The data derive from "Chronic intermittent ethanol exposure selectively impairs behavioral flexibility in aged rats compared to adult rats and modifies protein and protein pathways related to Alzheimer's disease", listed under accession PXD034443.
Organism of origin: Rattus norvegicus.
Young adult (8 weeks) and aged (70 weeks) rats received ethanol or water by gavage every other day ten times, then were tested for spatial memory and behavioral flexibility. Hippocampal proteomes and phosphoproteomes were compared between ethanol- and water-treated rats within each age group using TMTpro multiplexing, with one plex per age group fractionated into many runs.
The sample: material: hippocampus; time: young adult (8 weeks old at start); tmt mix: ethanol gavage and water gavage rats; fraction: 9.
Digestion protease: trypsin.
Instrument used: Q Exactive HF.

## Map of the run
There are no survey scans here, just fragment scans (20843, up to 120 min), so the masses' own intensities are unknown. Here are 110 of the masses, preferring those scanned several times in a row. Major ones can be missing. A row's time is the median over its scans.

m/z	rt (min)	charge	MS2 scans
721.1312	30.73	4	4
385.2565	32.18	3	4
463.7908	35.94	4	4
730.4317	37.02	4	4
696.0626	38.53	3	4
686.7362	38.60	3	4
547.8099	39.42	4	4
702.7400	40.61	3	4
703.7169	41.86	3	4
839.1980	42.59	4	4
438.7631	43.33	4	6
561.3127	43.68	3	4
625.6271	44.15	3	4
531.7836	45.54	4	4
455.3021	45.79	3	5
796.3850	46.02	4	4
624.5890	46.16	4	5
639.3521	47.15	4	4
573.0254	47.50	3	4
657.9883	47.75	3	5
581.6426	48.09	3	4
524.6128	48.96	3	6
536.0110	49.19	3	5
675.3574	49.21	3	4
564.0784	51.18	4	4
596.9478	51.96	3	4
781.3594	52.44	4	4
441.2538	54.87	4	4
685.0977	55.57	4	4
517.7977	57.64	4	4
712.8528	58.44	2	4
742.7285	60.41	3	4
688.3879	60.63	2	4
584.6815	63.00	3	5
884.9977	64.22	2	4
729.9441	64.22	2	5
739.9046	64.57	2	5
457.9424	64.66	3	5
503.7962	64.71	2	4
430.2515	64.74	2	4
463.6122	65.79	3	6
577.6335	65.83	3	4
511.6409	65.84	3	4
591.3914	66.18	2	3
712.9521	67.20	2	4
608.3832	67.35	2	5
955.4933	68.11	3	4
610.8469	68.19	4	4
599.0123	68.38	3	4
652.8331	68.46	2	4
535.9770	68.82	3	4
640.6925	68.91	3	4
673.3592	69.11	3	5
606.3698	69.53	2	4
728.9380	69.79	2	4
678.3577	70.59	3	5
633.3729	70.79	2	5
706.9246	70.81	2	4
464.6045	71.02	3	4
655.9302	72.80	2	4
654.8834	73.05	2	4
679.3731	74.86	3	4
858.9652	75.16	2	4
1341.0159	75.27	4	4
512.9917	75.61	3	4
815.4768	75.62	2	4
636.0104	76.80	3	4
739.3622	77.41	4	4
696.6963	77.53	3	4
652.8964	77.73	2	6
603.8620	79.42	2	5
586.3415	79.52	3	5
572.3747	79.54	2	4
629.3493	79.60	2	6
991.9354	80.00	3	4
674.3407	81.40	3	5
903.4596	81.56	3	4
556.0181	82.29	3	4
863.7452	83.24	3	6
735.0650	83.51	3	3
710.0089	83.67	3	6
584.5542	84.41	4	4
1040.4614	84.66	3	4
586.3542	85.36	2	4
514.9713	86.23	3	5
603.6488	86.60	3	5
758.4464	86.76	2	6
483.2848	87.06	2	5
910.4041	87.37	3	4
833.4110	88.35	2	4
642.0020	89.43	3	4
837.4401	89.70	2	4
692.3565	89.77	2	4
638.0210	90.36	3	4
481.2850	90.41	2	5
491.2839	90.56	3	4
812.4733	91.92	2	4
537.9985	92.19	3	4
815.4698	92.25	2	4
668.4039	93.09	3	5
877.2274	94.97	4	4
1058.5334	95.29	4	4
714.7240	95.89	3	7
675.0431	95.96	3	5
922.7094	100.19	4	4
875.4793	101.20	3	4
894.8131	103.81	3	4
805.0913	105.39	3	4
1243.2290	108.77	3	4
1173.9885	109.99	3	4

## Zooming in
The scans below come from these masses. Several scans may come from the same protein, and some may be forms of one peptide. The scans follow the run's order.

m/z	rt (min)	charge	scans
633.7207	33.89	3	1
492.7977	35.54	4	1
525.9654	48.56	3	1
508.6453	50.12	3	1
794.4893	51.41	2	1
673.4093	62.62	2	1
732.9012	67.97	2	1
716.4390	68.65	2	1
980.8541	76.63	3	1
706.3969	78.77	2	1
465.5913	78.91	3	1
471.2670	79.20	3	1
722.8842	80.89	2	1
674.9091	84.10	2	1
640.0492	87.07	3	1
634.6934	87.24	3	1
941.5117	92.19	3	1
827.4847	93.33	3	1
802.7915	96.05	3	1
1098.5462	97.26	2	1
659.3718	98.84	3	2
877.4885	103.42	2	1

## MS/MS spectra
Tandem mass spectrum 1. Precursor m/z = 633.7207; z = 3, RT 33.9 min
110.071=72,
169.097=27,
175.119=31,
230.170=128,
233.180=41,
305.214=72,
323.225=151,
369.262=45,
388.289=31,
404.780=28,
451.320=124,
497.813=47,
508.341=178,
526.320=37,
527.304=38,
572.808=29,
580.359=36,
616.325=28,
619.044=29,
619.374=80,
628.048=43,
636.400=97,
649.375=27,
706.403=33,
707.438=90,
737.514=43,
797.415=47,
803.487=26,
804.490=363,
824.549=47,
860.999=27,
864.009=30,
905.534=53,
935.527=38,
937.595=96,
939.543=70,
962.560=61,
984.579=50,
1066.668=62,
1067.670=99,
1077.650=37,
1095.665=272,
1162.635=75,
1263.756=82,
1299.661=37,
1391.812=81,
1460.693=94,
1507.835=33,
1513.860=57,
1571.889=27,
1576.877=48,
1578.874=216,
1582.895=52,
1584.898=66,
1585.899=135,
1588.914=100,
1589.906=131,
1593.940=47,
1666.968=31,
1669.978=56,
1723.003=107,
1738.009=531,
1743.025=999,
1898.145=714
Rank 1: (+304.21)-K(+304.21)AEGTPAQGK(+304.21), very strong
Peak annotations:
* 305.21 = whole tag
* 369.26 = b1^2+
* 404.78 = b2^2+
* 451.32 = y1
* 497.81 = b4^2+
* 508.34 = y2
* 619.37 = y3-NH3
* 628.05 = parent-NH3^3+
* 636.40 = y3
* 707.44 = y4
* 737.51 = b1
* 804.49 = y5
* 905.53 = y6
* 937.60 = b3
* 962.56 = y7
* 1067.67 = a5
* 1077.65 = b5-H2O
* 1095.67 = b5
* 1162.64 = y9
* 1263.76 = b7
* 1391.81 = b8

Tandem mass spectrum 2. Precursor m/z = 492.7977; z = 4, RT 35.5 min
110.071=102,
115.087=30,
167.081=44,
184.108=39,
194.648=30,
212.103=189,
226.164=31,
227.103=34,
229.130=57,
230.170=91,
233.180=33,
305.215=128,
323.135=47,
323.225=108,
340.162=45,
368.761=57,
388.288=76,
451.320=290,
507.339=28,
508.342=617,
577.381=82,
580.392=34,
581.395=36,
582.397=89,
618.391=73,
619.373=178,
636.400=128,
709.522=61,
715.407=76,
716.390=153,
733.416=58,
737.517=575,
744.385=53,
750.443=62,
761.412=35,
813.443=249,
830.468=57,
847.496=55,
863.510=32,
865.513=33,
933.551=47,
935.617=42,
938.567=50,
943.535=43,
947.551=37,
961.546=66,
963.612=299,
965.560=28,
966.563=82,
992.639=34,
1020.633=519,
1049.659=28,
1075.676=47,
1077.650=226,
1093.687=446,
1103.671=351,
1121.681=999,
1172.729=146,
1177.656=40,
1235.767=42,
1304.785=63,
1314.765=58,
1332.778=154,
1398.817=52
Rank 1: (+304.21)-K(+304.21)PEGTPNQGK(+304.21), very strong
Peak annotations:
* 184.11 = internal PN-CO
* 212.10 = internal PN
* 226.16 = y1^2+
* 227.10 = internal PE
* 305.22 = whole tag
* 340.16 = internal PNQ
* 451.32 = y1
* 508.34 = y2
* 618.39 = y3-H2O
* 619.37 = y3-NH3
* 636.40 = y3
* 709.52 = a1
* 733.42 = y4-NH3
* 737.52 = b1
* 750.44 = y4
* 830.47 = y5-NH3
* 847.50 = y5
* 935.62 = a3
* 963.61 = b3
* 992.64 = a4
* 1020.63 = b4
* 1093.69 = a5
* 1103.67 = b5-H2O
* 1121.68 = b5
* 1304.79 = a7
* 1314.77 = b7-H2O
* 1332.78 = b7

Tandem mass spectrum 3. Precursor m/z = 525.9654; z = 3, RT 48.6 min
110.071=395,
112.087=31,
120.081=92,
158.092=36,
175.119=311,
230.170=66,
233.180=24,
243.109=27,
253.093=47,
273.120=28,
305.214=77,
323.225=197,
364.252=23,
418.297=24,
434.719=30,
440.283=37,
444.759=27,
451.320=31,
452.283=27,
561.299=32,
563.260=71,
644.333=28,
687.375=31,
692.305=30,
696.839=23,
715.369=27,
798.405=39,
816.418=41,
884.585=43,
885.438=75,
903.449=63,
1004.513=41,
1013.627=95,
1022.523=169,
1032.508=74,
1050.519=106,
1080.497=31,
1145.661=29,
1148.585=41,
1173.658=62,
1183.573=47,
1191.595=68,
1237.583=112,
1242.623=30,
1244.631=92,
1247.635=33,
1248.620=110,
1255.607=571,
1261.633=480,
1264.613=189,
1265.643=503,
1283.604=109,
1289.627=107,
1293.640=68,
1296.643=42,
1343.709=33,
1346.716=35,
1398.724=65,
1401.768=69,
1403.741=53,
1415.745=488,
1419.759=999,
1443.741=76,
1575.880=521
Rank 1: (+304.21)-FK(+304.21)EC(+57.02)LDR, strong
Peak annotations:
* 112.09 = imm. R-NH3
* 120.08 = imm. F
* 158.09 = y1-NH3
* 175.12 = y1
* 273.12 = y2-NH3
* 305.21 = whole tag
* 452.28 = b1
* 563.26 = y4
* 692.31 = y5
* 884.59 = b2
* 1013.63 = b3
* 1145.66 = a4
* 1173.66 = b4
* 1401.77 = b6
* 1575.88 = parent

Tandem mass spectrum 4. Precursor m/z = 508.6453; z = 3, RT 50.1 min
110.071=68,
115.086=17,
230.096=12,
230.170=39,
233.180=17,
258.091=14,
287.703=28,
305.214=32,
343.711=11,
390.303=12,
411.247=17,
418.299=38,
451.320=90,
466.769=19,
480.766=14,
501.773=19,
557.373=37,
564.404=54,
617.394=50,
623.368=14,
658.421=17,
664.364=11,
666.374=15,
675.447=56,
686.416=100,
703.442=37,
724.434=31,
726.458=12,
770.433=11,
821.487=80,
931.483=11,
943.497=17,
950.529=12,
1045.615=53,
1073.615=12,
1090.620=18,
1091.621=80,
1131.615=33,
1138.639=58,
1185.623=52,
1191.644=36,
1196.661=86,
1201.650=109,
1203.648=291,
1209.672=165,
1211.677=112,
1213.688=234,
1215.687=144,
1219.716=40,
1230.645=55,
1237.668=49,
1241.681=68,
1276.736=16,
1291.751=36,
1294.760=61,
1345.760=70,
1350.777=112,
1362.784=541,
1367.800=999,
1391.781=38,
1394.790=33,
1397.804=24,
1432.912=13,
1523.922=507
Rank 1: (+304.21)-IREPC(+57.02)LK(+304.21), strong
Peak annotations:
* 287.70 = b2^2+
* 305.21 = whole tag
* 343.71 = b3-NH3^2+
* 390.30 = a1
* 411.25 = y4^2+
* 418.30 = b1
* 451.32 = y1
* 480.77 = b5^2+
* 557.37 = b2-NH3
* 564.40 = y2
* 675.45 = a3
* 686.42 = b3-NH3
* 703.44 = b3
* 724.43 = y3
* 821.49 = y4
* 943.50 = b5-NH3
* 950.53 = y5
* 1045.62 = a6
* 1073.62 = b6
* 1523.92 = parent

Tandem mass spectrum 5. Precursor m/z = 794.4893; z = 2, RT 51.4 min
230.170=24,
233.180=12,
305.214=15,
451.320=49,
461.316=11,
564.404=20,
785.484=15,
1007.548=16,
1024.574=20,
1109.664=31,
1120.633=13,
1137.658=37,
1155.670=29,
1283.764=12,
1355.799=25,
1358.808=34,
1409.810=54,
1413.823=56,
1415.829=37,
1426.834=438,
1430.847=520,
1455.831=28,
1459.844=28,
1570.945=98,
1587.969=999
Rank 1: (+304.21)-REISYAIK(+304.21), strong
Peak annotations:
* 305.21 = whole tag
* 451.32 = y1
* 461.32 = b1
* 564.40 = y2
* 785.48 = parent-H2O^2+
* 1007.55 = b6-NH3
* 1024.57 = b6
* 1109.66 = a7
* 1120.63 = b7-NH3
* 1137.66 = b7
* 1587.97 = parent

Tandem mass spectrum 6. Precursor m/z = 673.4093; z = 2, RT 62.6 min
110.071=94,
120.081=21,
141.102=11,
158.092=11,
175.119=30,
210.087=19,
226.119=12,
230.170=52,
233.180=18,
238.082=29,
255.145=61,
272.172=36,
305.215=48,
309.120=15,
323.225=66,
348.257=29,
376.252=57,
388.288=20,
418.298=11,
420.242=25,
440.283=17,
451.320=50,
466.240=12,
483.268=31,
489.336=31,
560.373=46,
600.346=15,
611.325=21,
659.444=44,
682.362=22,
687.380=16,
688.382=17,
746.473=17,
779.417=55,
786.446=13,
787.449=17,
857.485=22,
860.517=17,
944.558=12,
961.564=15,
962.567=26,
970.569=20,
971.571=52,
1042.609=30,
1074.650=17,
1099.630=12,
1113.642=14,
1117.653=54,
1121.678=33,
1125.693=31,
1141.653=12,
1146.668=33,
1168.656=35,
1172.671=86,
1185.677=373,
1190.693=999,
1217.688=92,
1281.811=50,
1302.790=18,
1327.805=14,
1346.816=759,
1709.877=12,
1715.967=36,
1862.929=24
Rank 1: (+304.21)-ALAVSGGTLPR, strong
Peak annotations:
* 158.09 = y1-NH3
* 175.12 = y1
* 255.15 = y2-NH3
* 272.17 = y2
* 305.22 = whole tag
* 348.26 = a1
* 376.25 = b1
* 420.24 = y9-H2O^2+
* 489.34 = b2
* 560.37 = b3
* 600.35 = y6
* 659.44 = b4
* 687.38 = y7
* 746.47 = b5
* 786.45 = y8
* 857.49 = y9
* 860.52 = b7
* 961.56 = b8
* 970.57 = y10
* 1074.65 = b9

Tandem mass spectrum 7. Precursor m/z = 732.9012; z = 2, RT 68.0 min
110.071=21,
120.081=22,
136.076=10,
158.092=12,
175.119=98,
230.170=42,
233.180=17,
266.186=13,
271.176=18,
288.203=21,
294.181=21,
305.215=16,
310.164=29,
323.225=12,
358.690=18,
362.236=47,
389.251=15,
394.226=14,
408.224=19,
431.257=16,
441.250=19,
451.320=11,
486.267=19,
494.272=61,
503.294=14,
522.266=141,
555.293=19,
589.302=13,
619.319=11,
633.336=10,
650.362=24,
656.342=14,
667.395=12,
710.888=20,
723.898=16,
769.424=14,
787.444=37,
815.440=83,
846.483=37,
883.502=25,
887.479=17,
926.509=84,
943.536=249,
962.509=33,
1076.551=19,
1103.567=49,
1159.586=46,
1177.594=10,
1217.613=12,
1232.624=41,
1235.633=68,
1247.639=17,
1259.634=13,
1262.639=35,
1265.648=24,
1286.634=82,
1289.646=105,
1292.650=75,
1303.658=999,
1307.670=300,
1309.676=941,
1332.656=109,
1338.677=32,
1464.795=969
Rank 1: (+304.21)-GC(+57.02)PPVFNTLR, very strong
Peak annotations:
* 120.08 = imm. F
* 158.09 = y1-NH3
* 175.12 = y1
* 271.18 = y2-NH3
* 288.20 = y2
* 294.18 = internal PPV
* 305.22 = whole tag
* 362.24 = b1
* 389.25 = y3
* 441.25 = internal PPVF
* 486.27 = y4-NH3
* 494.27 = a2
* 503.29 = y4
* 522.27 = b2
* 555.29 = internal PPVFN
* 619.32 = b3
* 633.34 = y5-NH3
* 650.36 = y5
* 656.34 = internal PPVFNT
* 723.90 = parent-H2O^2+
* 787.44 = a5
* 815.44 = b5
* 846.48 = y7
* 926.51 = y8-NH3
* 943.54 = y8
* 962.51 = b6
* 1076.55 = b7
* 1103.57 = y9
* 1159.59 = b8-H2O
* 1177.59 = b8
* 1464.80 = parent

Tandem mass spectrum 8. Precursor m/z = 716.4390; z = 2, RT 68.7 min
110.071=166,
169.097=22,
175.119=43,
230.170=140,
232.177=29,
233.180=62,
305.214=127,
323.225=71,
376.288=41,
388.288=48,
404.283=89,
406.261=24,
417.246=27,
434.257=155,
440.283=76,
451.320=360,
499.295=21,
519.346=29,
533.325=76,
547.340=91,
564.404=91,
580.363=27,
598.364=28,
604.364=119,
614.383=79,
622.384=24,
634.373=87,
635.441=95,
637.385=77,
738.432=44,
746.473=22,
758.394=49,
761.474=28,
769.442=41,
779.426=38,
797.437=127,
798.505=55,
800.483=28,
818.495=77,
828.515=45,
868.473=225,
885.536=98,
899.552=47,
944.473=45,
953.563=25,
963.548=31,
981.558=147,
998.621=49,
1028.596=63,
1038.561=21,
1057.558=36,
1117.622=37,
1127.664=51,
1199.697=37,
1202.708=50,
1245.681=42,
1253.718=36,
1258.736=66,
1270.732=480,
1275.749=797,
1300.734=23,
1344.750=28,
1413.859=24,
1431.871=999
Against scan 5, the neutral mass is about 156.10 Da lighter. Shared peaks include scan 5's y1 and y2. Moved by the same mass: that scan's b6 to 868.47 (b5 here), b7 to 981.56 (b6 here).
Rank 1: (+304.21)-EISYAIK(+304.21), very strong
Peak annotations:
* 305.21 = whole tag
* 406.26 = a1
* 434.26 = b1
* 451.32 = y1
* 519.35 = a2
* 547.34 = b2
* 564.40 = y2
* 634.37 = b3
* 635.44 = y3
* 769.44 = a4
* 779.43 = b4-H2O
* 797.44 = b4
* 798.51 = y4
* 868.47 = b5
* 885.54 = y5
* 953.56 = a6
* 963.55 = b6-H2O
* 981.56 = b6
* 998.62 = y6
* 1431.87 = parent

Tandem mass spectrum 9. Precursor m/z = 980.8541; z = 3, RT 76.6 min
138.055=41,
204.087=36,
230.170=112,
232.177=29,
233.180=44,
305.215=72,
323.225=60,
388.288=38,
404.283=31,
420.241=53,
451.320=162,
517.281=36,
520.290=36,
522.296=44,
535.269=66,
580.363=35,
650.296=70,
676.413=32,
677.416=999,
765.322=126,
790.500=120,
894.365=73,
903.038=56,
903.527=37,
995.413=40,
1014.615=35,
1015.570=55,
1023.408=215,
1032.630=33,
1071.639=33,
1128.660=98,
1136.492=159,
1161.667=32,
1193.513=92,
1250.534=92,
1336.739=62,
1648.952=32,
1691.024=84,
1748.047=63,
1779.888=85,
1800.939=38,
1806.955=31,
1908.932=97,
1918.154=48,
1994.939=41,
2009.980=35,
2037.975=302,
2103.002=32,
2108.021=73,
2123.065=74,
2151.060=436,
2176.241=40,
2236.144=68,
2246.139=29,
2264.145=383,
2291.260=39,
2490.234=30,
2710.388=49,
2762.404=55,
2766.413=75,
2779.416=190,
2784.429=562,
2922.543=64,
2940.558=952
Rank 1: (+304.21)-DDDDEEIGGPK(+304.21)EELIPEK(+304.21), very strong
Peak annotations:
* 305.22 = whole tag
* 420.24 = b1
* 451.32 = y1
* 535.27 = b2
* 580.36 = y2
* 650.30 = b3
* 677.42 = y3
* 765.32 = b4
* 790.50 = y4
* 894.37 = b5
* 903.04 = y11^2+
* 995.41 = a6
* 1014.62 = y6-H2O
* 1023.41 = b6
* 1032.63 = y6
* 1136.49 = b7
* 1161.67 = y7
* 1193.51 = b8
* 1250.53 = b9
* 1691.02 = y9
* 1748.05 = y10
* 1779.89 = b11
* 1908.93 = b12
* 1918.15 = y12
* 2009.98 = a13
* 2037.98 = b13
* 2123.07 = a14
* 2151.06 = b14
* 2176.24 = y14
* 2236.14 = a15
* 2246.14 = b15-H2O
* 2264.15 = b15
* 2291.26 = y15
* 2490.23 = b17
* 2940.56 = parent

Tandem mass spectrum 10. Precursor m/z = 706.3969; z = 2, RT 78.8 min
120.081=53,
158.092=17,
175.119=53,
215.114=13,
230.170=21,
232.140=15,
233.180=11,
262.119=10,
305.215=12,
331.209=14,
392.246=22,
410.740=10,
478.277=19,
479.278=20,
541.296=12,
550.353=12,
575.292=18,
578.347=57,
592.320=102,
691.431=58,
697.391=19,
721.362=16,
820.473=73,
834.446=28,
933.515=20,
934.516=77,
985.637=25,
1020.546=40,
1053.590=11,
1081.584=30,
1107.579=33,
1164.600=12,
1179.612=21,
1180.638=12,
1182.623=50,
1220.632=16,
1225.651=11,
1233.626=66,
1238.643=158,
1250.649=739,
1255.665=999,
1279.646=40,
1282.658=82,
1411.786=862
Rank 1: (+304.21)-SSVLENFVGR, very strong
Peak annotations:
* 120.08 = imm. F
* 158.09 = y1-NH3
* 175.12 = y1
* 215.11 = y2-NH3
* 232.14 = y2
* 305.22 = whole tag
* 331.21 = y3
* 392.25 = b1
* 478.28 = y4
* 479.28 = b2
* 550.35 = a3
* 575.29 = y5-NH3
* 578.35 = b3
* 592.32 = y5
* 691.43 = b4
* 697.39 = parent-H2O^2+
* 721.36 = y6
* 820.47 = b5
* 834.45 = y7
* 933.52 = y8
* 934.52 = b6
* 1020.55 = y9
* 1053.59 = a7
* 1081.58 = b7
* 1411.79 = parent

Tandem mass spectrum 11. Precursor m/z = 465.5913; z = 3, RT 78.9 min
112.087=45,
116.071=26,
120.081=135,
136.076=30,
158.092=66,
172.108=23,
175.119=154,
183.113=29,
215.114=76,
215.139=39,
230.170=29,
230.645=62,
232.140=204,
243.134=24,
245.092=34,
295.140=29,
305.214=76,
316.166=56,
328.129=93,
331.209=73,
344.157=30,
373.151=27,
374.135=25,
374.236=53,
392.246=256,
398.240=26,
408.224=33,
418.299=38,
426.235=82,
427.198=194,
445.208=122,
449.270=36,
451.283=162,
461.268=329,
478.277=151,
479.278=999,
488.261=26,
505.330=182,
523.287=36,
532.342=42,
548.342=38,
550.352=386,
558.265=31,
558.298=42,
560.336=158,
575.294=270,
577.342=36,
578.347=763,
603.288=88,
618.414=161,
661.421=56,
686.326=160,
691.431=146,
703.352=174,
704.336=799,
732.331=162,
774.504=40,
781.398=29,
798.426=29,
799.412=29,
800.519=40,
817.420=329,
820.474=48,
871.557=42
Relative to scan 10, the neutral mass is about 17.03 Da lighter. Recurring here: scan 10's b2, b3, b4, b5, y1, y2, y3 and y4. Shifted by that mass: that scan's y5 to 575.29, y6 to 704.34, y7 to 817.42.
Rank 1: (+304.21)-SSVLEN(-17.03)FVGR, strong
Peak annotations:
* 112.09 = imm. R-NH3
* 120.08 = imm. F
* 158.09 = y1-NH3
* 175.12 = y1
* 215.11 = y2-NH3
* 215.14 = internal LE-CO
* 232.14 = y2
* 243.13 = internal LE
* 245.09 = internal N(-17.03)F
* 305.21 = whole tag
* 331.21 = y3
* 344.16 = y6-NH3^2+
* 374.14 = internal EN(-17.03)F
* 392.25 = b1
* 451.28 = a2
* 461.27 = b2-H2O
* 478.28 = y4
* 479.28 = b2
* 550.35 = a3
* 558.27 = y5-NH3
* 560.34 = b3-H2O
* 575.29 = y5
* 578.35 = b3
* 686.33 = y6-H2O
* 691.43 = b4
* 704.34 = y6
* 799.41 = y7-H2O
* 817.42 = y7
* 820.47 = b5

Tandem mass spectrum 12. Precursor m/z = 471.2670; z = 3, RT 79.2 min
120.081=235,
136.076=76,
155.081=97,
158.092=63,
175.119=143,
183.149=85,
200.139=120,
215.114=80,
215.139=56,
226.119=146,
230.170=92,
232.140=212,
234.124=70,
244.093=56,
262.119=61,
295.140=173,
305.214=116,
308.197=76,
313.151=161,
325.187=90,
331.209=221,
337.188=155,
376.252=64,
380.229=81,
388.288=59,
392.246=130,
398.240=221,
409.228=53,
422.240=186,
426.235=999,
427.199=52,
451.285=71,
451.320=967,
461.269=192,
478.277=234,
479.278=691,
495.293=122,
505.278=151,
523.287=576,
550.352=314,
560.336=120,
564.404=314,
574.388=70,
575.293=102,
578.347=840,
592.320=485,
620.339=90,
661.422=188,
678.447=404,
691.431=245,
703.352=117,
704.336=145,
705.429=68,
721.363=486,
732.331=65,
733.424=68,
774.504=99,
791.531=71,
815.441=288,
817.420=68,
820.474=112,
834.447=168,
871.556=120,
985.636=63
The same neutral mass as scan 10, at another charge and at about the same time. The peaks in common include scan 10's b5, y1, y2, y3, y4, y5, y6 and y7.
Rank 1: (+304.21)-SSVLENFVGR, very strong
Peak annotations:
* 120.08 = imm. F
* 158.09 = y1-NH3
* 175.12 = y1
* 215.11 = y2-NH3
* 232.14 = y2
* 234.12 = internal NF-CO
* 244.09 = internal EN
* 262.12 = internal NF
* 305.21 = whole tag
* 331.21 = y3
* 392.25 = b1
* 451.29 = a2
* 461.27 = b2-H2O
* 478.28 = y4
* 479.28 = b2
* 550.35 = a3
* 560.34 = b3-H2O
* 575.29 = y5-NH3
* 578.35 = b3
* 592.32 = y5
* 691.43 = b4
* 703.35 = y6-H2O
* 704.34 = y6-NH3
* 721.36 = y6
* 817.42 = y7-NH3
* 820.47 = b5
* 834.45 = y7

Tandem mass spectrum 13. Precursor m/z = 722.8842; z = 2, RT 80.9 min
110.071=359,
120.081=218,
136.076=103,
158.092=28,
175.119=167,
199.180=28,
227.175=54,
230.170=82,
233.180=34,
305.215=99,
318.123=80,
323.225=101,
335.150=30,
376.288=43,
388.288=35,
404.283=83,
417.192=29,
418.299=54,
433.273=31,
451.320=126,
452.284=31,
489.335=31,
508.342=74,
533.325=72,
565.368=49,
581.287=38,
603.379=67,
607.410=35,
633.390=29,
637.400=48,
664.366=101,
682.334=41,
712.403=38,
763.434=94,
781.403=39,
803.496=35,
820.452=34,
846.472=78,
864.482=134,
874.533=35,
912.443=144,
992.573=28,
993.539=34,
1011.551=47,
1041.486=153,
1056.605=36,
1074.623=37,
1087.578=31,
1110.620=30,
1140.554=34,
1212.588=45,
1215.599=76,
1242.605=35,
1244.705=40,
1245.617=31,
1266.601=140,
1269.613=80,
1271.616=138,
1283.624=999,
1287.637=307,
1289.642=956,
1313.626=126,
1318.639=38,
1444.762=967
Rank 1: (+304.21)-VEMVTFVC(+57.02)R, very strong
Peak annotations:
* 120.08 = imm. F
* 158.09 = y1-NH3
* 175.12 = y1
* 305.22 = whole tag
* 318.12 = y2-NH3
* 335.15 = y2
* 376.29 = a1
* 404.28 = b1
* 417.19 = y3-NH3
* 533.33 = b2
* 581.29 = y4
* 664.37 = b3
* 682.33 = y5
* 763.43 = b4
* 781.40 = y6
* 846.47 = b5-H2O
* 864.48 = b5
* 912.44 = y7
* 993.54 = b6-H2O
* 1011.55 = b6
* 1041.49 = y8
* 1110.62 = b7
* 1444.76 = parent

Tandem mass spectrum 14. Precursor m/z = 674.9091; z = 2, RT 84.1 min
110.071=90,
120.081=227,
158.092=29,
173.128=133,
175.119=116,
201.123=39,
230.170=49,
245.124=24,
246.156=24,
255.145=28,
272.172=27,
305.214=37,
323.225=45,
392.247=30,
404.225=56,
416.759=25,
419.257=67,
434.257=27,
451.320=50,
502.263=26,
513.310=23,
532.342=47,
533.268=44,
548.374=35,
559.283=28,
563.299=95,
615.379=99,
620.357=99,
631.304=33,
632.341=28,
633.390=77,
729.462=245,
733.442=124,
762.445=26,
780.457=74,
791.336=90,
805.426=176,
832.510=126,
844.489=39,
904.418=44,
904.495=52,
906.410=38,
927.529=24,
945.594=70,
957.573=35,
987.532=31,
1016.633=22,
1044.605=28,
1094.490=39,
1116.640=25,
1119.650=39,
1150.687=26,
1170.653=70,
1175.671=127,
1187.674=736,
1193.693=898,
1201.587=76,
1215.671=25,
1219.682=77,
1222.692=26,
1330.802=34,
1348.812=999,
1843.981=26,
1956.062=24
Rank 1: (+304.21)-SIDLVLAASR, very strong
Peak annotations:
* 158.09 = y1-NH3
* 175.12 = y1
* 245.12 = y2-NH3
* 305.21 = whole tag
* 392.25 = b1
* 404.23 = y4
* 620.36 = b3
* 729.46 = y7
* 733.44 = b4
* 832.51 = b5
* 844.49 = y8
* 945.59 = b6
* 957.57 = y9
* 1016.63 = b7
* 1348.81 = parent

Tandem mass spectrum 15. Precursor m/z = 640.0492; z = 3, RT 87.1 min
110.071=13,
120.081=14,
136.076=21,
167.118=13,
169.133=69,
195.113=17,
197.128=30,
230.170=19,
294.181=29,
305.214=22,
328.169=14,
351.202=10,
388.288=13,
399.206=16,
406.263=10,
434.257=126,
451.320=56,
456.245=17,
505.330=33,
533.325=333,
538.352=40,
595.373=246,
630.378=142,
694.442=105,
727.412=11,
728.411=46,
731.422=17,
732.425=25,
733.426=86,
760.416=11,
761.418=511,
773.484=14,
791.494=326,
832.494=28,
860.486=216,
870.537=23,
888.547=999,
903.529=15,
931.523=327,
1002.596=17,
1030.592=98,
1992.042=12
Rank 1: (+304.21)-EVPMVAVPPVGSK(+304.21), very strong
Peak annotations:
* 167.12 = internal PP-CO
* 169.13 = internal VP-CO
* 195.11 = internal PP
* 197.13 = internal VP
* 294.18 = internal VPP
* 305.21 = whole tag
* 328.17 = internal VPM
* 351.20 = internal PPVG
* 399.21 = internal PMVA
* 406.26 = a1
* 434.26 = b1
* 451.32 = y1
* 505.33 = a2
* 533.33 = b2
* 538.35 = y2
* 595.37 = y3
* 630.38 = b3
* 694.44 = y4
* 733.43 = a4
* 761.42 = b4
* 773.48 = y5-H2O
* 791.49 = y5
* 832.49 = a5
* 860.49 = b5
* 870.54 = y6-H2O
* 888.55 = y6
* 903.53 = a6
* 931.52 = b6
* 1002.60 = a7
* 1030.59 = b7

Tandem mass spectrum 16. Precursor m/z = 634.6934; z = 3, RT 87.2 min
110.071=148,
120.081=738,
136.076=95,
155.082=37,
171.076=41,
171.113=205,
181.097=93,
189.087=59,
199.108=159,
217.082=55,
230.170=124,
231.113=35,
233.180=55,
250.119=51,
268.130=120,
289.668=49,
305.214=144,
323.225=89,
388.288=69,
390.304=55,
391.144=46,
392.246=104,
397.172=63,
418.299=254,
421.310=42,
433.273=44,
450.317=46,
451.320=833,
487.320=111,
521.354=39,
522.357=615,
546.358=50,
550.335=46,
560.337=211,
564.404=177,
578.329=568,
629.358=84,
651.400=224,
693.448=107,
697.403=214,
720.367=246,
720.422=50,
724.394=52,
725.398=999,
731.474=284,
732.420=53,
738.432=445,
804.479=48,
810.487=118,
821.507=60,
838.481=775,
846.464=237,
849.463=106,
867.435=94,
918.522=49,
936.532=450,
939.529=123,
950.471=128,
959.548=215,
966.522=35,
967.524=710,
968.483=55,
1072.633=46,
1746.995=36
Rank 1: (+304.21)-SPAC(+57.02)FTLQELK(+304.21), very strong
Peak annotations:
* 120.08 = imm. F
* 305.21 = whole tag
* 392.25 = b1
* 451.32 = y1
* 560.34 = b3
* 564.40 = y2
* 693.45 = y3
* 720.37 = b4
* 804.48 = y4-NH3
* 821.51 = y4
* 867.44 = b5
* 950.47 = b6-H2O
* 968.48 = b6

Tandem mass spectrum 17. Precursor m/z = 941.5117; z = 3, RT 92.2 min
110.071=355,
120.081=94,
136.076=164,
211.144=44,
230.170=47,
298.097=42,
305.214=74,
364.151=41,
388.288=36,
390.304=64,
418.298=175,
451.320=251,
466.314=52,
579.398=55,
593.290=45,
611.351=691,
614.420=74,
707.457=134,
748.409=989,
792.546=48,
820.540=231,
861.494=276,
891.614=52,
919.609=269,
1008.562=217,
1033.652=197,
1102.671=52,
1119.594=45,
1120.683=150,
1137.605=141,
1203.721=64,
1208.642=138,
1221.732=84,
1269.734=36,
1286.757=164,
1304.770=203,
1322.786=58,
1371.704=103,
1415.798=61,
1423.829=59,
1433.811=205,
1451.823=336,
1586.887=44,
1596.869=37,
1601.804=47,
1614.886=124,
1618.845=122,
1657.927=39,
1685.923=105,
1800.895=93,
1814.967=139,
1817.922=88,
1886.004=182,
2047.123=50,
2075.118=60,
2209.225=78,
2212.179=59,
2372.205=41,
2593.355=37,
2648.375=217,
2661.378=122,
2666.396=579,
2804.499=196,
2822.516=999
Rank 1: RPLVLQLVNSTTEYAEFLHC(+57.02)K(+304.21), very strong
Peak annotations:
* 110.07 = imm. H
* 120.08 = imm. F
* 136.08 = imm. Y
* 211.14 = internal PL
* 298.10 = internal HC(+57.02)
* 305.21 = whole tag
* 364.15 = internal EYA
* 451.32 = y1
* 466.31 = b4
* 579.40 = b5
* 611.35 = y2
* 707.46 = b6
* 748.41 = y3
* 792.55 = a7
* 820.54 = b7
* 861.49 = y4
* 891.61 = a8
* 919.61 = b8
* 1008.56 = y5
* 1033.65 = b9
* 1102.67 = b10-H2O
* 1119.59 = y6-H2O
* 1120.68 = b10
* 1137.61 = y6
* 1203.72 = b11-H2O
* 1208.64 = y7
* 1221.73 = b11
* 1304.77 = b12-H2O
* 1322.79 = b12
* 1371.70 = y8
* 1423.83 = a13
* 1433.81 = b13-H2O
* 1451.82 = b13
* 1586.89 = a14
* 1596.87 = b14-H2O
* 1601.80 = y10
* 1614.89 = b14
* 1657.93 = a15
* 1685.92 = b15
* 1814.97 = b16
* 2047.12 = a18
* 2075.12 = b18
* 2212.18 = b19
* 2372.21 = b20
* 2666.40 = y20
* 2822.52 = parent

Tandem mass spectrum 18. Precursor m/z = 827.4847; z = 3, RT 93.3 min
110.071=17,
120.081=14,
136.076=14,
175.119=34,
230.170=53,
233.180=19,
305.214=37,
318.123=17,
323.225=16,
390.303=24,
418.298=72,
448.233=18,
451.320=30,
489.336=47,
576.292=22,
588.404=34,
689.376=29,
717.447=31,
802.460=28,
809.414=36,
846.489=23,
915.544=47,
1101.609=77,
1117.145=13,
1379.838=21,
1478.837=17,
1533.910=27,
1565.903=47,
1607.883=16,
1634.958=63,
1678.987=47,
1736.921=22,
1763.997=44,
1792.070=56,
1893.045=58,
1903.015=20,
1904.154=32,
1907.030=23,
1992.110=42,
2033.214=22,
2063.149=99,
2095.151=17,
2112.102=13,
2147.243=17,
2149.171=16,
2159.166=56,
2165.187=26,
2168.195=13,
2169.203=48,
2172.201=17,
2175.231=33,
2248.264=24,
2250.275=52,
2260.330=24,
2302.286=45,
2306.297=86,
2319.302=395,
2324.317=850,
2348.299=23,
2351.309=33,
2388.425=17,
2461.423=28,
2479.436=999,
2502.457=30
Rank 1: (+304.21)-LAVEETK(+304.21)GELLLQLC(+57.02)R, very strong
Peak annotations:
* 175.12 = y1
* 305.21 = whole tag
* 318.12 = y2-NH3
* 390.30 = a1
* 418.30 = b1
* 448.23 = y3
* 489.34 = b2
* 576.29 = y4
* 588.40 = b3
* 689.38 = y5
* 717.45 = b4
* 802.46 = y6
* 846.49 = b5
* 915.54 = y7
* 1101.61 = y9
* 1379.84 = b7
* 1533.91 = y10
* 1565.90 = b9
* 1634.96 = y11
* 1678.99 = b10
* 1764.00 = y12
* 1792.07 = b11
* 1893.05 = y13
* 1992.11 = y14
* 2033.21 = b13
* 2063.15 = y15

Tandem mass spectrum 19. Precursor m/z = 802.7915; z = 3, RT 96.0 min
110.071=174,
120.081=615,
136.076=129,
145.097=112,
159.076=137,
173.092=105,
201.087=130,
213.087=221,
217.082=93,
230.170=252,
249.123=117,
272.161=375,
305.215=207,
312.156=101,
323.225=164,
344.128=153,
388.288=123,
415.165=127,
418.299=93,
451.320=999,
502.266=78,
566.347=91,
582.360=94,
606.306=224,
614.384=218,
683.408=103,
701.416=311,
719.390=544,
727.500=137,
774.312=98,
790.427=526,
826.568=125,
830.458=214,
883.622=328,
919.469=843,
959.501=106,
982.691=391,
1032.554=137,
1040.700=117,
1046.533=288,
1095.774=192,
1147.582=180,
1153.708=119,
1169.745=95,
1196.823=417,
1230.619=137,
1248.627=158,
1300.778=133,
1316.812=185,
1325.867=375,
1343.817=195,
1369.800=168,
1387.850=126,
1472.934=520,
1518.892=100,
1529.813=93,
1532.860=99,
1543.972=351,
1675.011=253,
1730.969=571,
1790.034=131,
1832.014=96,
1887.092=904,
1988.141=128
Rank 1: TGLFTPDMAFETIVK(+304.21)K(+304.21), very strong
Peak annotations:
* 120.08 = imm. F
* 159.08 = b2
* 213.09 = internal PD
* 249.12 = internal FT
* 272.16 = b3
* 305.22 = whole tag
* 344.13 = internal PDM
* 415.17 = internal PDMA
* 451.32 = y1
* 502.27 = b5-H2O
* 883.62 = y2
* 982.69 = y3
* 1095.77 = y4
* 1196.82 = y5
* 1325.87 = y6
* 1472.93 = y7
* 1543.97 = y8
* 1675.01 = y9
* 1790.03 = y10
* 1887.09 = y11
* 1988.14 = y12

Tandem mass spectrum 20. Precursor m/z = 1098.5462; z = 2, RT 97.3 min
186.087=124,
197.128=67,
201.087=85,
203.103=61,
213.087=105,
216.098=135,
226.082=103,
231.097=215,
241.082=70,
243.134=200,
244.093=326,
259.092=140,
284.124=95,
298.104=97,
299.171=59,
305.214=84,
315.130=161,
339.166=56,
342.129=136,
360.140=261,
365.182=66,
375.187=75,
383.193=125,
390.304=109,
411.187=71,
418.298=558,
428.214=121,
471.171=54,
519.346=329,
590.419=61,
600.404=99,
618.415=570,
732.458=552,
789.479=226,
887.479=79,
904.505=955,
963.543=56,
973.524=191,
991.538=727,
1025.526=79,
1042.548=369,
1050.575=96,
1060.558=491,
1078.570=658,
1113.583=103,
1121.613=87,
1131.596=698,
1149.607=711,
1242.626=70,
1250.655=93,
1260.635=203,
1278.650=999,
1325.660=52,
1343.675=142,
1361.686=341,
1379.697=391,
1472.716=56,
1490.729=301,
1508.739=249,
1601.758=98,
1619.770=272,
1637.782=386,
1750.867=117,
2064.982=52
Rank 1: (+304.21)-ITVNGDSSAETEELANEI, very strong
Peak annotations:
* 186.09 = internal AN
* 201.09 = internal AE
* 203.10 = internal ET-CO
* 213.09 = internal ET-H2O
* 216.10 = internal NE-CO
* 226.08 = internal NE-H2O
* 231.10 = internal ET
* 241.08 = internal EE-H2O
* 243.13 = y2-H2O
* 244.09 = internal NE
* 259.09 = internal EE
* 299.17 = internal LAN
* 305.21 = whole tag
* 315.13 = internal ANE
* 342.13 = internal ETE-H2O
* 360.14 = internal ETE
* 375.19 = y3
* 390.30 = a1
* 418.30 = b1
* 428.21 = y4-H2O
* 519.35 = b2
* 590.42 = a3
* 600.40 = b3-H2O
* 618.42 = b3
* 732.46 = b4
* 789.48 = b5
* 887.48 = b6-NH3
* 904.51 = b6
* 963.54 = a7
* 973.52 = b7-H2O
* 991.54 = b7
* 1050.58 = a8
* 1060.56 = b8-H2O
* 1078.57 = b8
* 1121.61 = a9
* 1131.60 = b9-H2O
* 1149.61 = b9
* 1250.66 = a10
* 1260.64 = b10-H2O
* 1278.65 = b10
* 1361.69 = b11-H2O
* 1379.70 = b11
* 1490.73 = b12-H2O
* 1508.74 = b12
* 1619.77 = b13-H2O
* 1637.78 = b13
* 1750.87 = b14
* 2064.98 = b17

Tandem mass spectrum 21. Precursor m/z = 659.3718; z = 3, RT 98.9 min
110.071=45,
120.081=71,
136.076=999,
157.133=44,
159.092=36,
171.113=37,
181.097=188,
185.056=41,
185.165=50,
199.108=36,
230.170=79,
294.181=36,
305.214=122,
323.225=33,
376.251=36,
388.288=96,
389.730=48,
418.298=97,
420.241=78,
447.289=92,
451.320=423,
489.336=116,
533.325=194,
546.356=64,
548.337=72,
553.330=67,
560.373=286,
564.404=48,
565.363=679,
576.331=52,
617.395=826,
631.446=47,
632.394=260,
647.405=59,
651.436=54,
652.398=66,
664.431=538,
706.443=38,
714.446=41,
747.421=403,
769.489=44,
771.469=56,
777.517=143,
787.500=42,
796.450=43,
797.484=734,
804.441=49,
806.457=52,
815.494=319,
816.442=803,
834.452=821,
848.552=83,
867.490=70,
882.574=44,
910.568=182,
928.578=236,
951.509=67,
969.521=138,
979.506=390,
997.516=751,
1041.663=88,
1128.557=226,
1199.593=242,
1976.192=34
Rank 1: (+304.21)-N(+0.98)LVDSYMAIVNK(+304.21), very strong
Peak annotations:
* 136.08 = imm. Y
* 305.21 = whole tag
* 420.24 = b1
* 451.32 = y1
* 533.33 = b2
* 548.34 = y2-NH3
* 565.36 = y2
* 632.39 = b3
* 647.41 = y3-NH3
* 664.43 = y3
* 747.42 = b4
* 777.52 = y4
* 806.46 = a5
* 816.44 = b5-H2O
* 834.45 = b5
* 848.55 = y5
* 969.52 = a6
* 979.51 = b6-H2O
* 997.52 = b6
* 1128.56 = b7
* 1199.59 = b8

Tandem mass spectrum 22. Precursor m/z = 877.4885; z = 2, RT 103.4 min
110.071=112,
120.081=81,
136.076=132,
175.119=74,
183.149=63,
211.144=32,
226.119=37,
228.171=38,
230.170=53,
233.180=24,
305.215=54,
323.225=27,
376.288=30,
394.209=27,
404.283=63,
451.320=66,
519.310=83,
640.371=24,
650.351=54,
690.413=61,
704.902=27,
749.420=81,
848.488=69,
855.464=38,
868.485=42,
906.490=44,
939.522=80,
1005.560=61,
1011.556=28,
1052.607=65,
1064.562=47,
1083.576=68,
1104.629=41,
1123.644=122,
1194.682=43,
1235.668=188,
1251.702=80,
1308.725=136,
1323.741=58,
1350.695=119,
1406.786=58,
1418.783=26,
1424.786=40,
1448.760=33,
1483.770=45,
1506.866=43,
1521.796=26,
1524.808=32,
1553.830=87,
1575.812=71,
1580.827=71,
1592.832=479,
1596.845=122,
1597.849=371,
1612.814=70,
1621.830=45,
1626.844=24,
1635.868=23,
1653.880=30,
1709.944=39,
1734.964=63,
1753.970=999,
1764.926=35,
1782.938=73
Rank 1: (+304.21)-VDMVVSELTSTIR, very strong
Peak annotations:
* 175.12 = y1
* 305.22 = whole tag
* 376.29 = a1
* 404.28 = b1
* 519.31 = b2
* 650.35 = b3
* 690.41 = y6
* 749.42 = b4
* 848.49 = b5
* 868.49 = parent-H2O^2+
* 906.49 = y8
* 1005.56 = y9
* 1064.56 = b7
* 1104.63 = y10
* 1235.67 = y11
* 1350.70 = y12
* 1448.76 = b11-H2O
* 1753.97 = parent

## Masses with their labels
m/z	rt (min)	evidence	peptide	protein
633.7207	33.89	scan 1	(+304.21)-K(+304.21)AEGTPAQGK(+304.21)	Rrbp1
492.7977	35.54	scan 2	(+304.21)-K(+304.21)PEGTPNQGK(+304.21)	Rrbp1
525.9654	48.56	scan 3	(+304.21)-FK(+304.21)EC(+57.02)LDR	Naa15
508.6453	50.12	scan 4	(+304.21)-IREPC(+57.02)LK(+304.21)	a variant or close relative of Dnm1
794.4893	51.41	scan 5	(+304.21)-REISYAIK(+304.21)	Dnm1 (or a close relative)
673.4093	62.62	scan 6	(+304.21)-ALAVSGGTLPR	Tamalin
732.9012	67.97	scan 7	(+304.21)-GC(+57.02)PPVFNTLR	Naa15
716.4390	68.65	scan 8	(+304.21)-EISYAIK(+304.21)	Dnm1 (or a close relative)
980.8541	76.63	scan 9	(+304.21)-DDDDEEIGGPK(+304.21)EELIPEK(+304.21)	Naa15
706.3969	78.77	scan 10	(+304.21)-SSVLENFVGR	Dnm1 (or a close relative)
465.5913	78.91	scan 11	(+304.21)-SSVLEN(-17.03)FVGR	Dnm1 (or a close relative)
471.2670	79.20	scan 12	(+304.21)-SSVLENFVGR	Dnm1 (or a close relative)
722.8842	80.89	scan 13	(+304.21)-VEMVTFVC(+57.02)R	Tamalin
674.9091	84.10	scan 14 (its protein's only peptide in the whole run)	(+304.21)-SIDLVLAASR	Nbas (rests on one peptide)
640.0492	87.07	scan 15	(+304.21)-EVPMVAVPPVGSK(+304.21)	Rrbp1
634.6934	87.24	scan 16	(+304.21)-SPAC(+57.02)FTLQELK(+304.21)	Rangap1
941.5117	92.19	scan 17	RPLVLQLVNSTTEYAEFLHC(+57.02)K(+304.21)	Dnm1
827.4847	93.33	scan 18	(+304.21)-LAVEETK(+304.21)GELLLQLC(+57.02)R	Naa15
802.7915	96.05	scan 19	TGLFTPDMAFETIVK(+304.21)K(+304.21)	a variant or close relative of Dnm1
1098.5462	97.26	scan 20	(+304.21)-ITVNGDSSAETEELANEI	Naa15
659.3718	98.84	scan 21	(+304.21)-N(+0.98)LVDSYMAIVNK(+304.21)	Dnm1
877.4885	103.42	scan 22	(+304.21)-VDMVVSELTSTIR	Dnm1

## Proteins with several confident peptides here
- Scans 1, 2 and 15: 3 peptides of Ribosome-binding protein 1 (Rrbp1, F1M853). These scans cover residues 176-188, 421-430 and 531-540 of its 1453 residues.
- Scans 3, 7, 9, 18 and 20: 5 peptides of N(alpha)-acetyltransferase 15, NatA auxiliary subunit (Naa15, D3ZD89). These scans cover residues 224-239, 306-312, 321-330, 629-646 and 848-865 of its 865 residues.
- Scans 4, 5, 8, 10, 11, 12, 17, 19, 21 and 22: 8 peptides of Dynamin-1 (Dnm1, P21575) or of its close relatives.
- Scans 6 and 13: 2 peptides of General receptor for phosphoinositides 1-associated scaffold protein (Tamalin, Q8R4T5). These scans cover residues 69-79 and 128-136 of its 394 residues.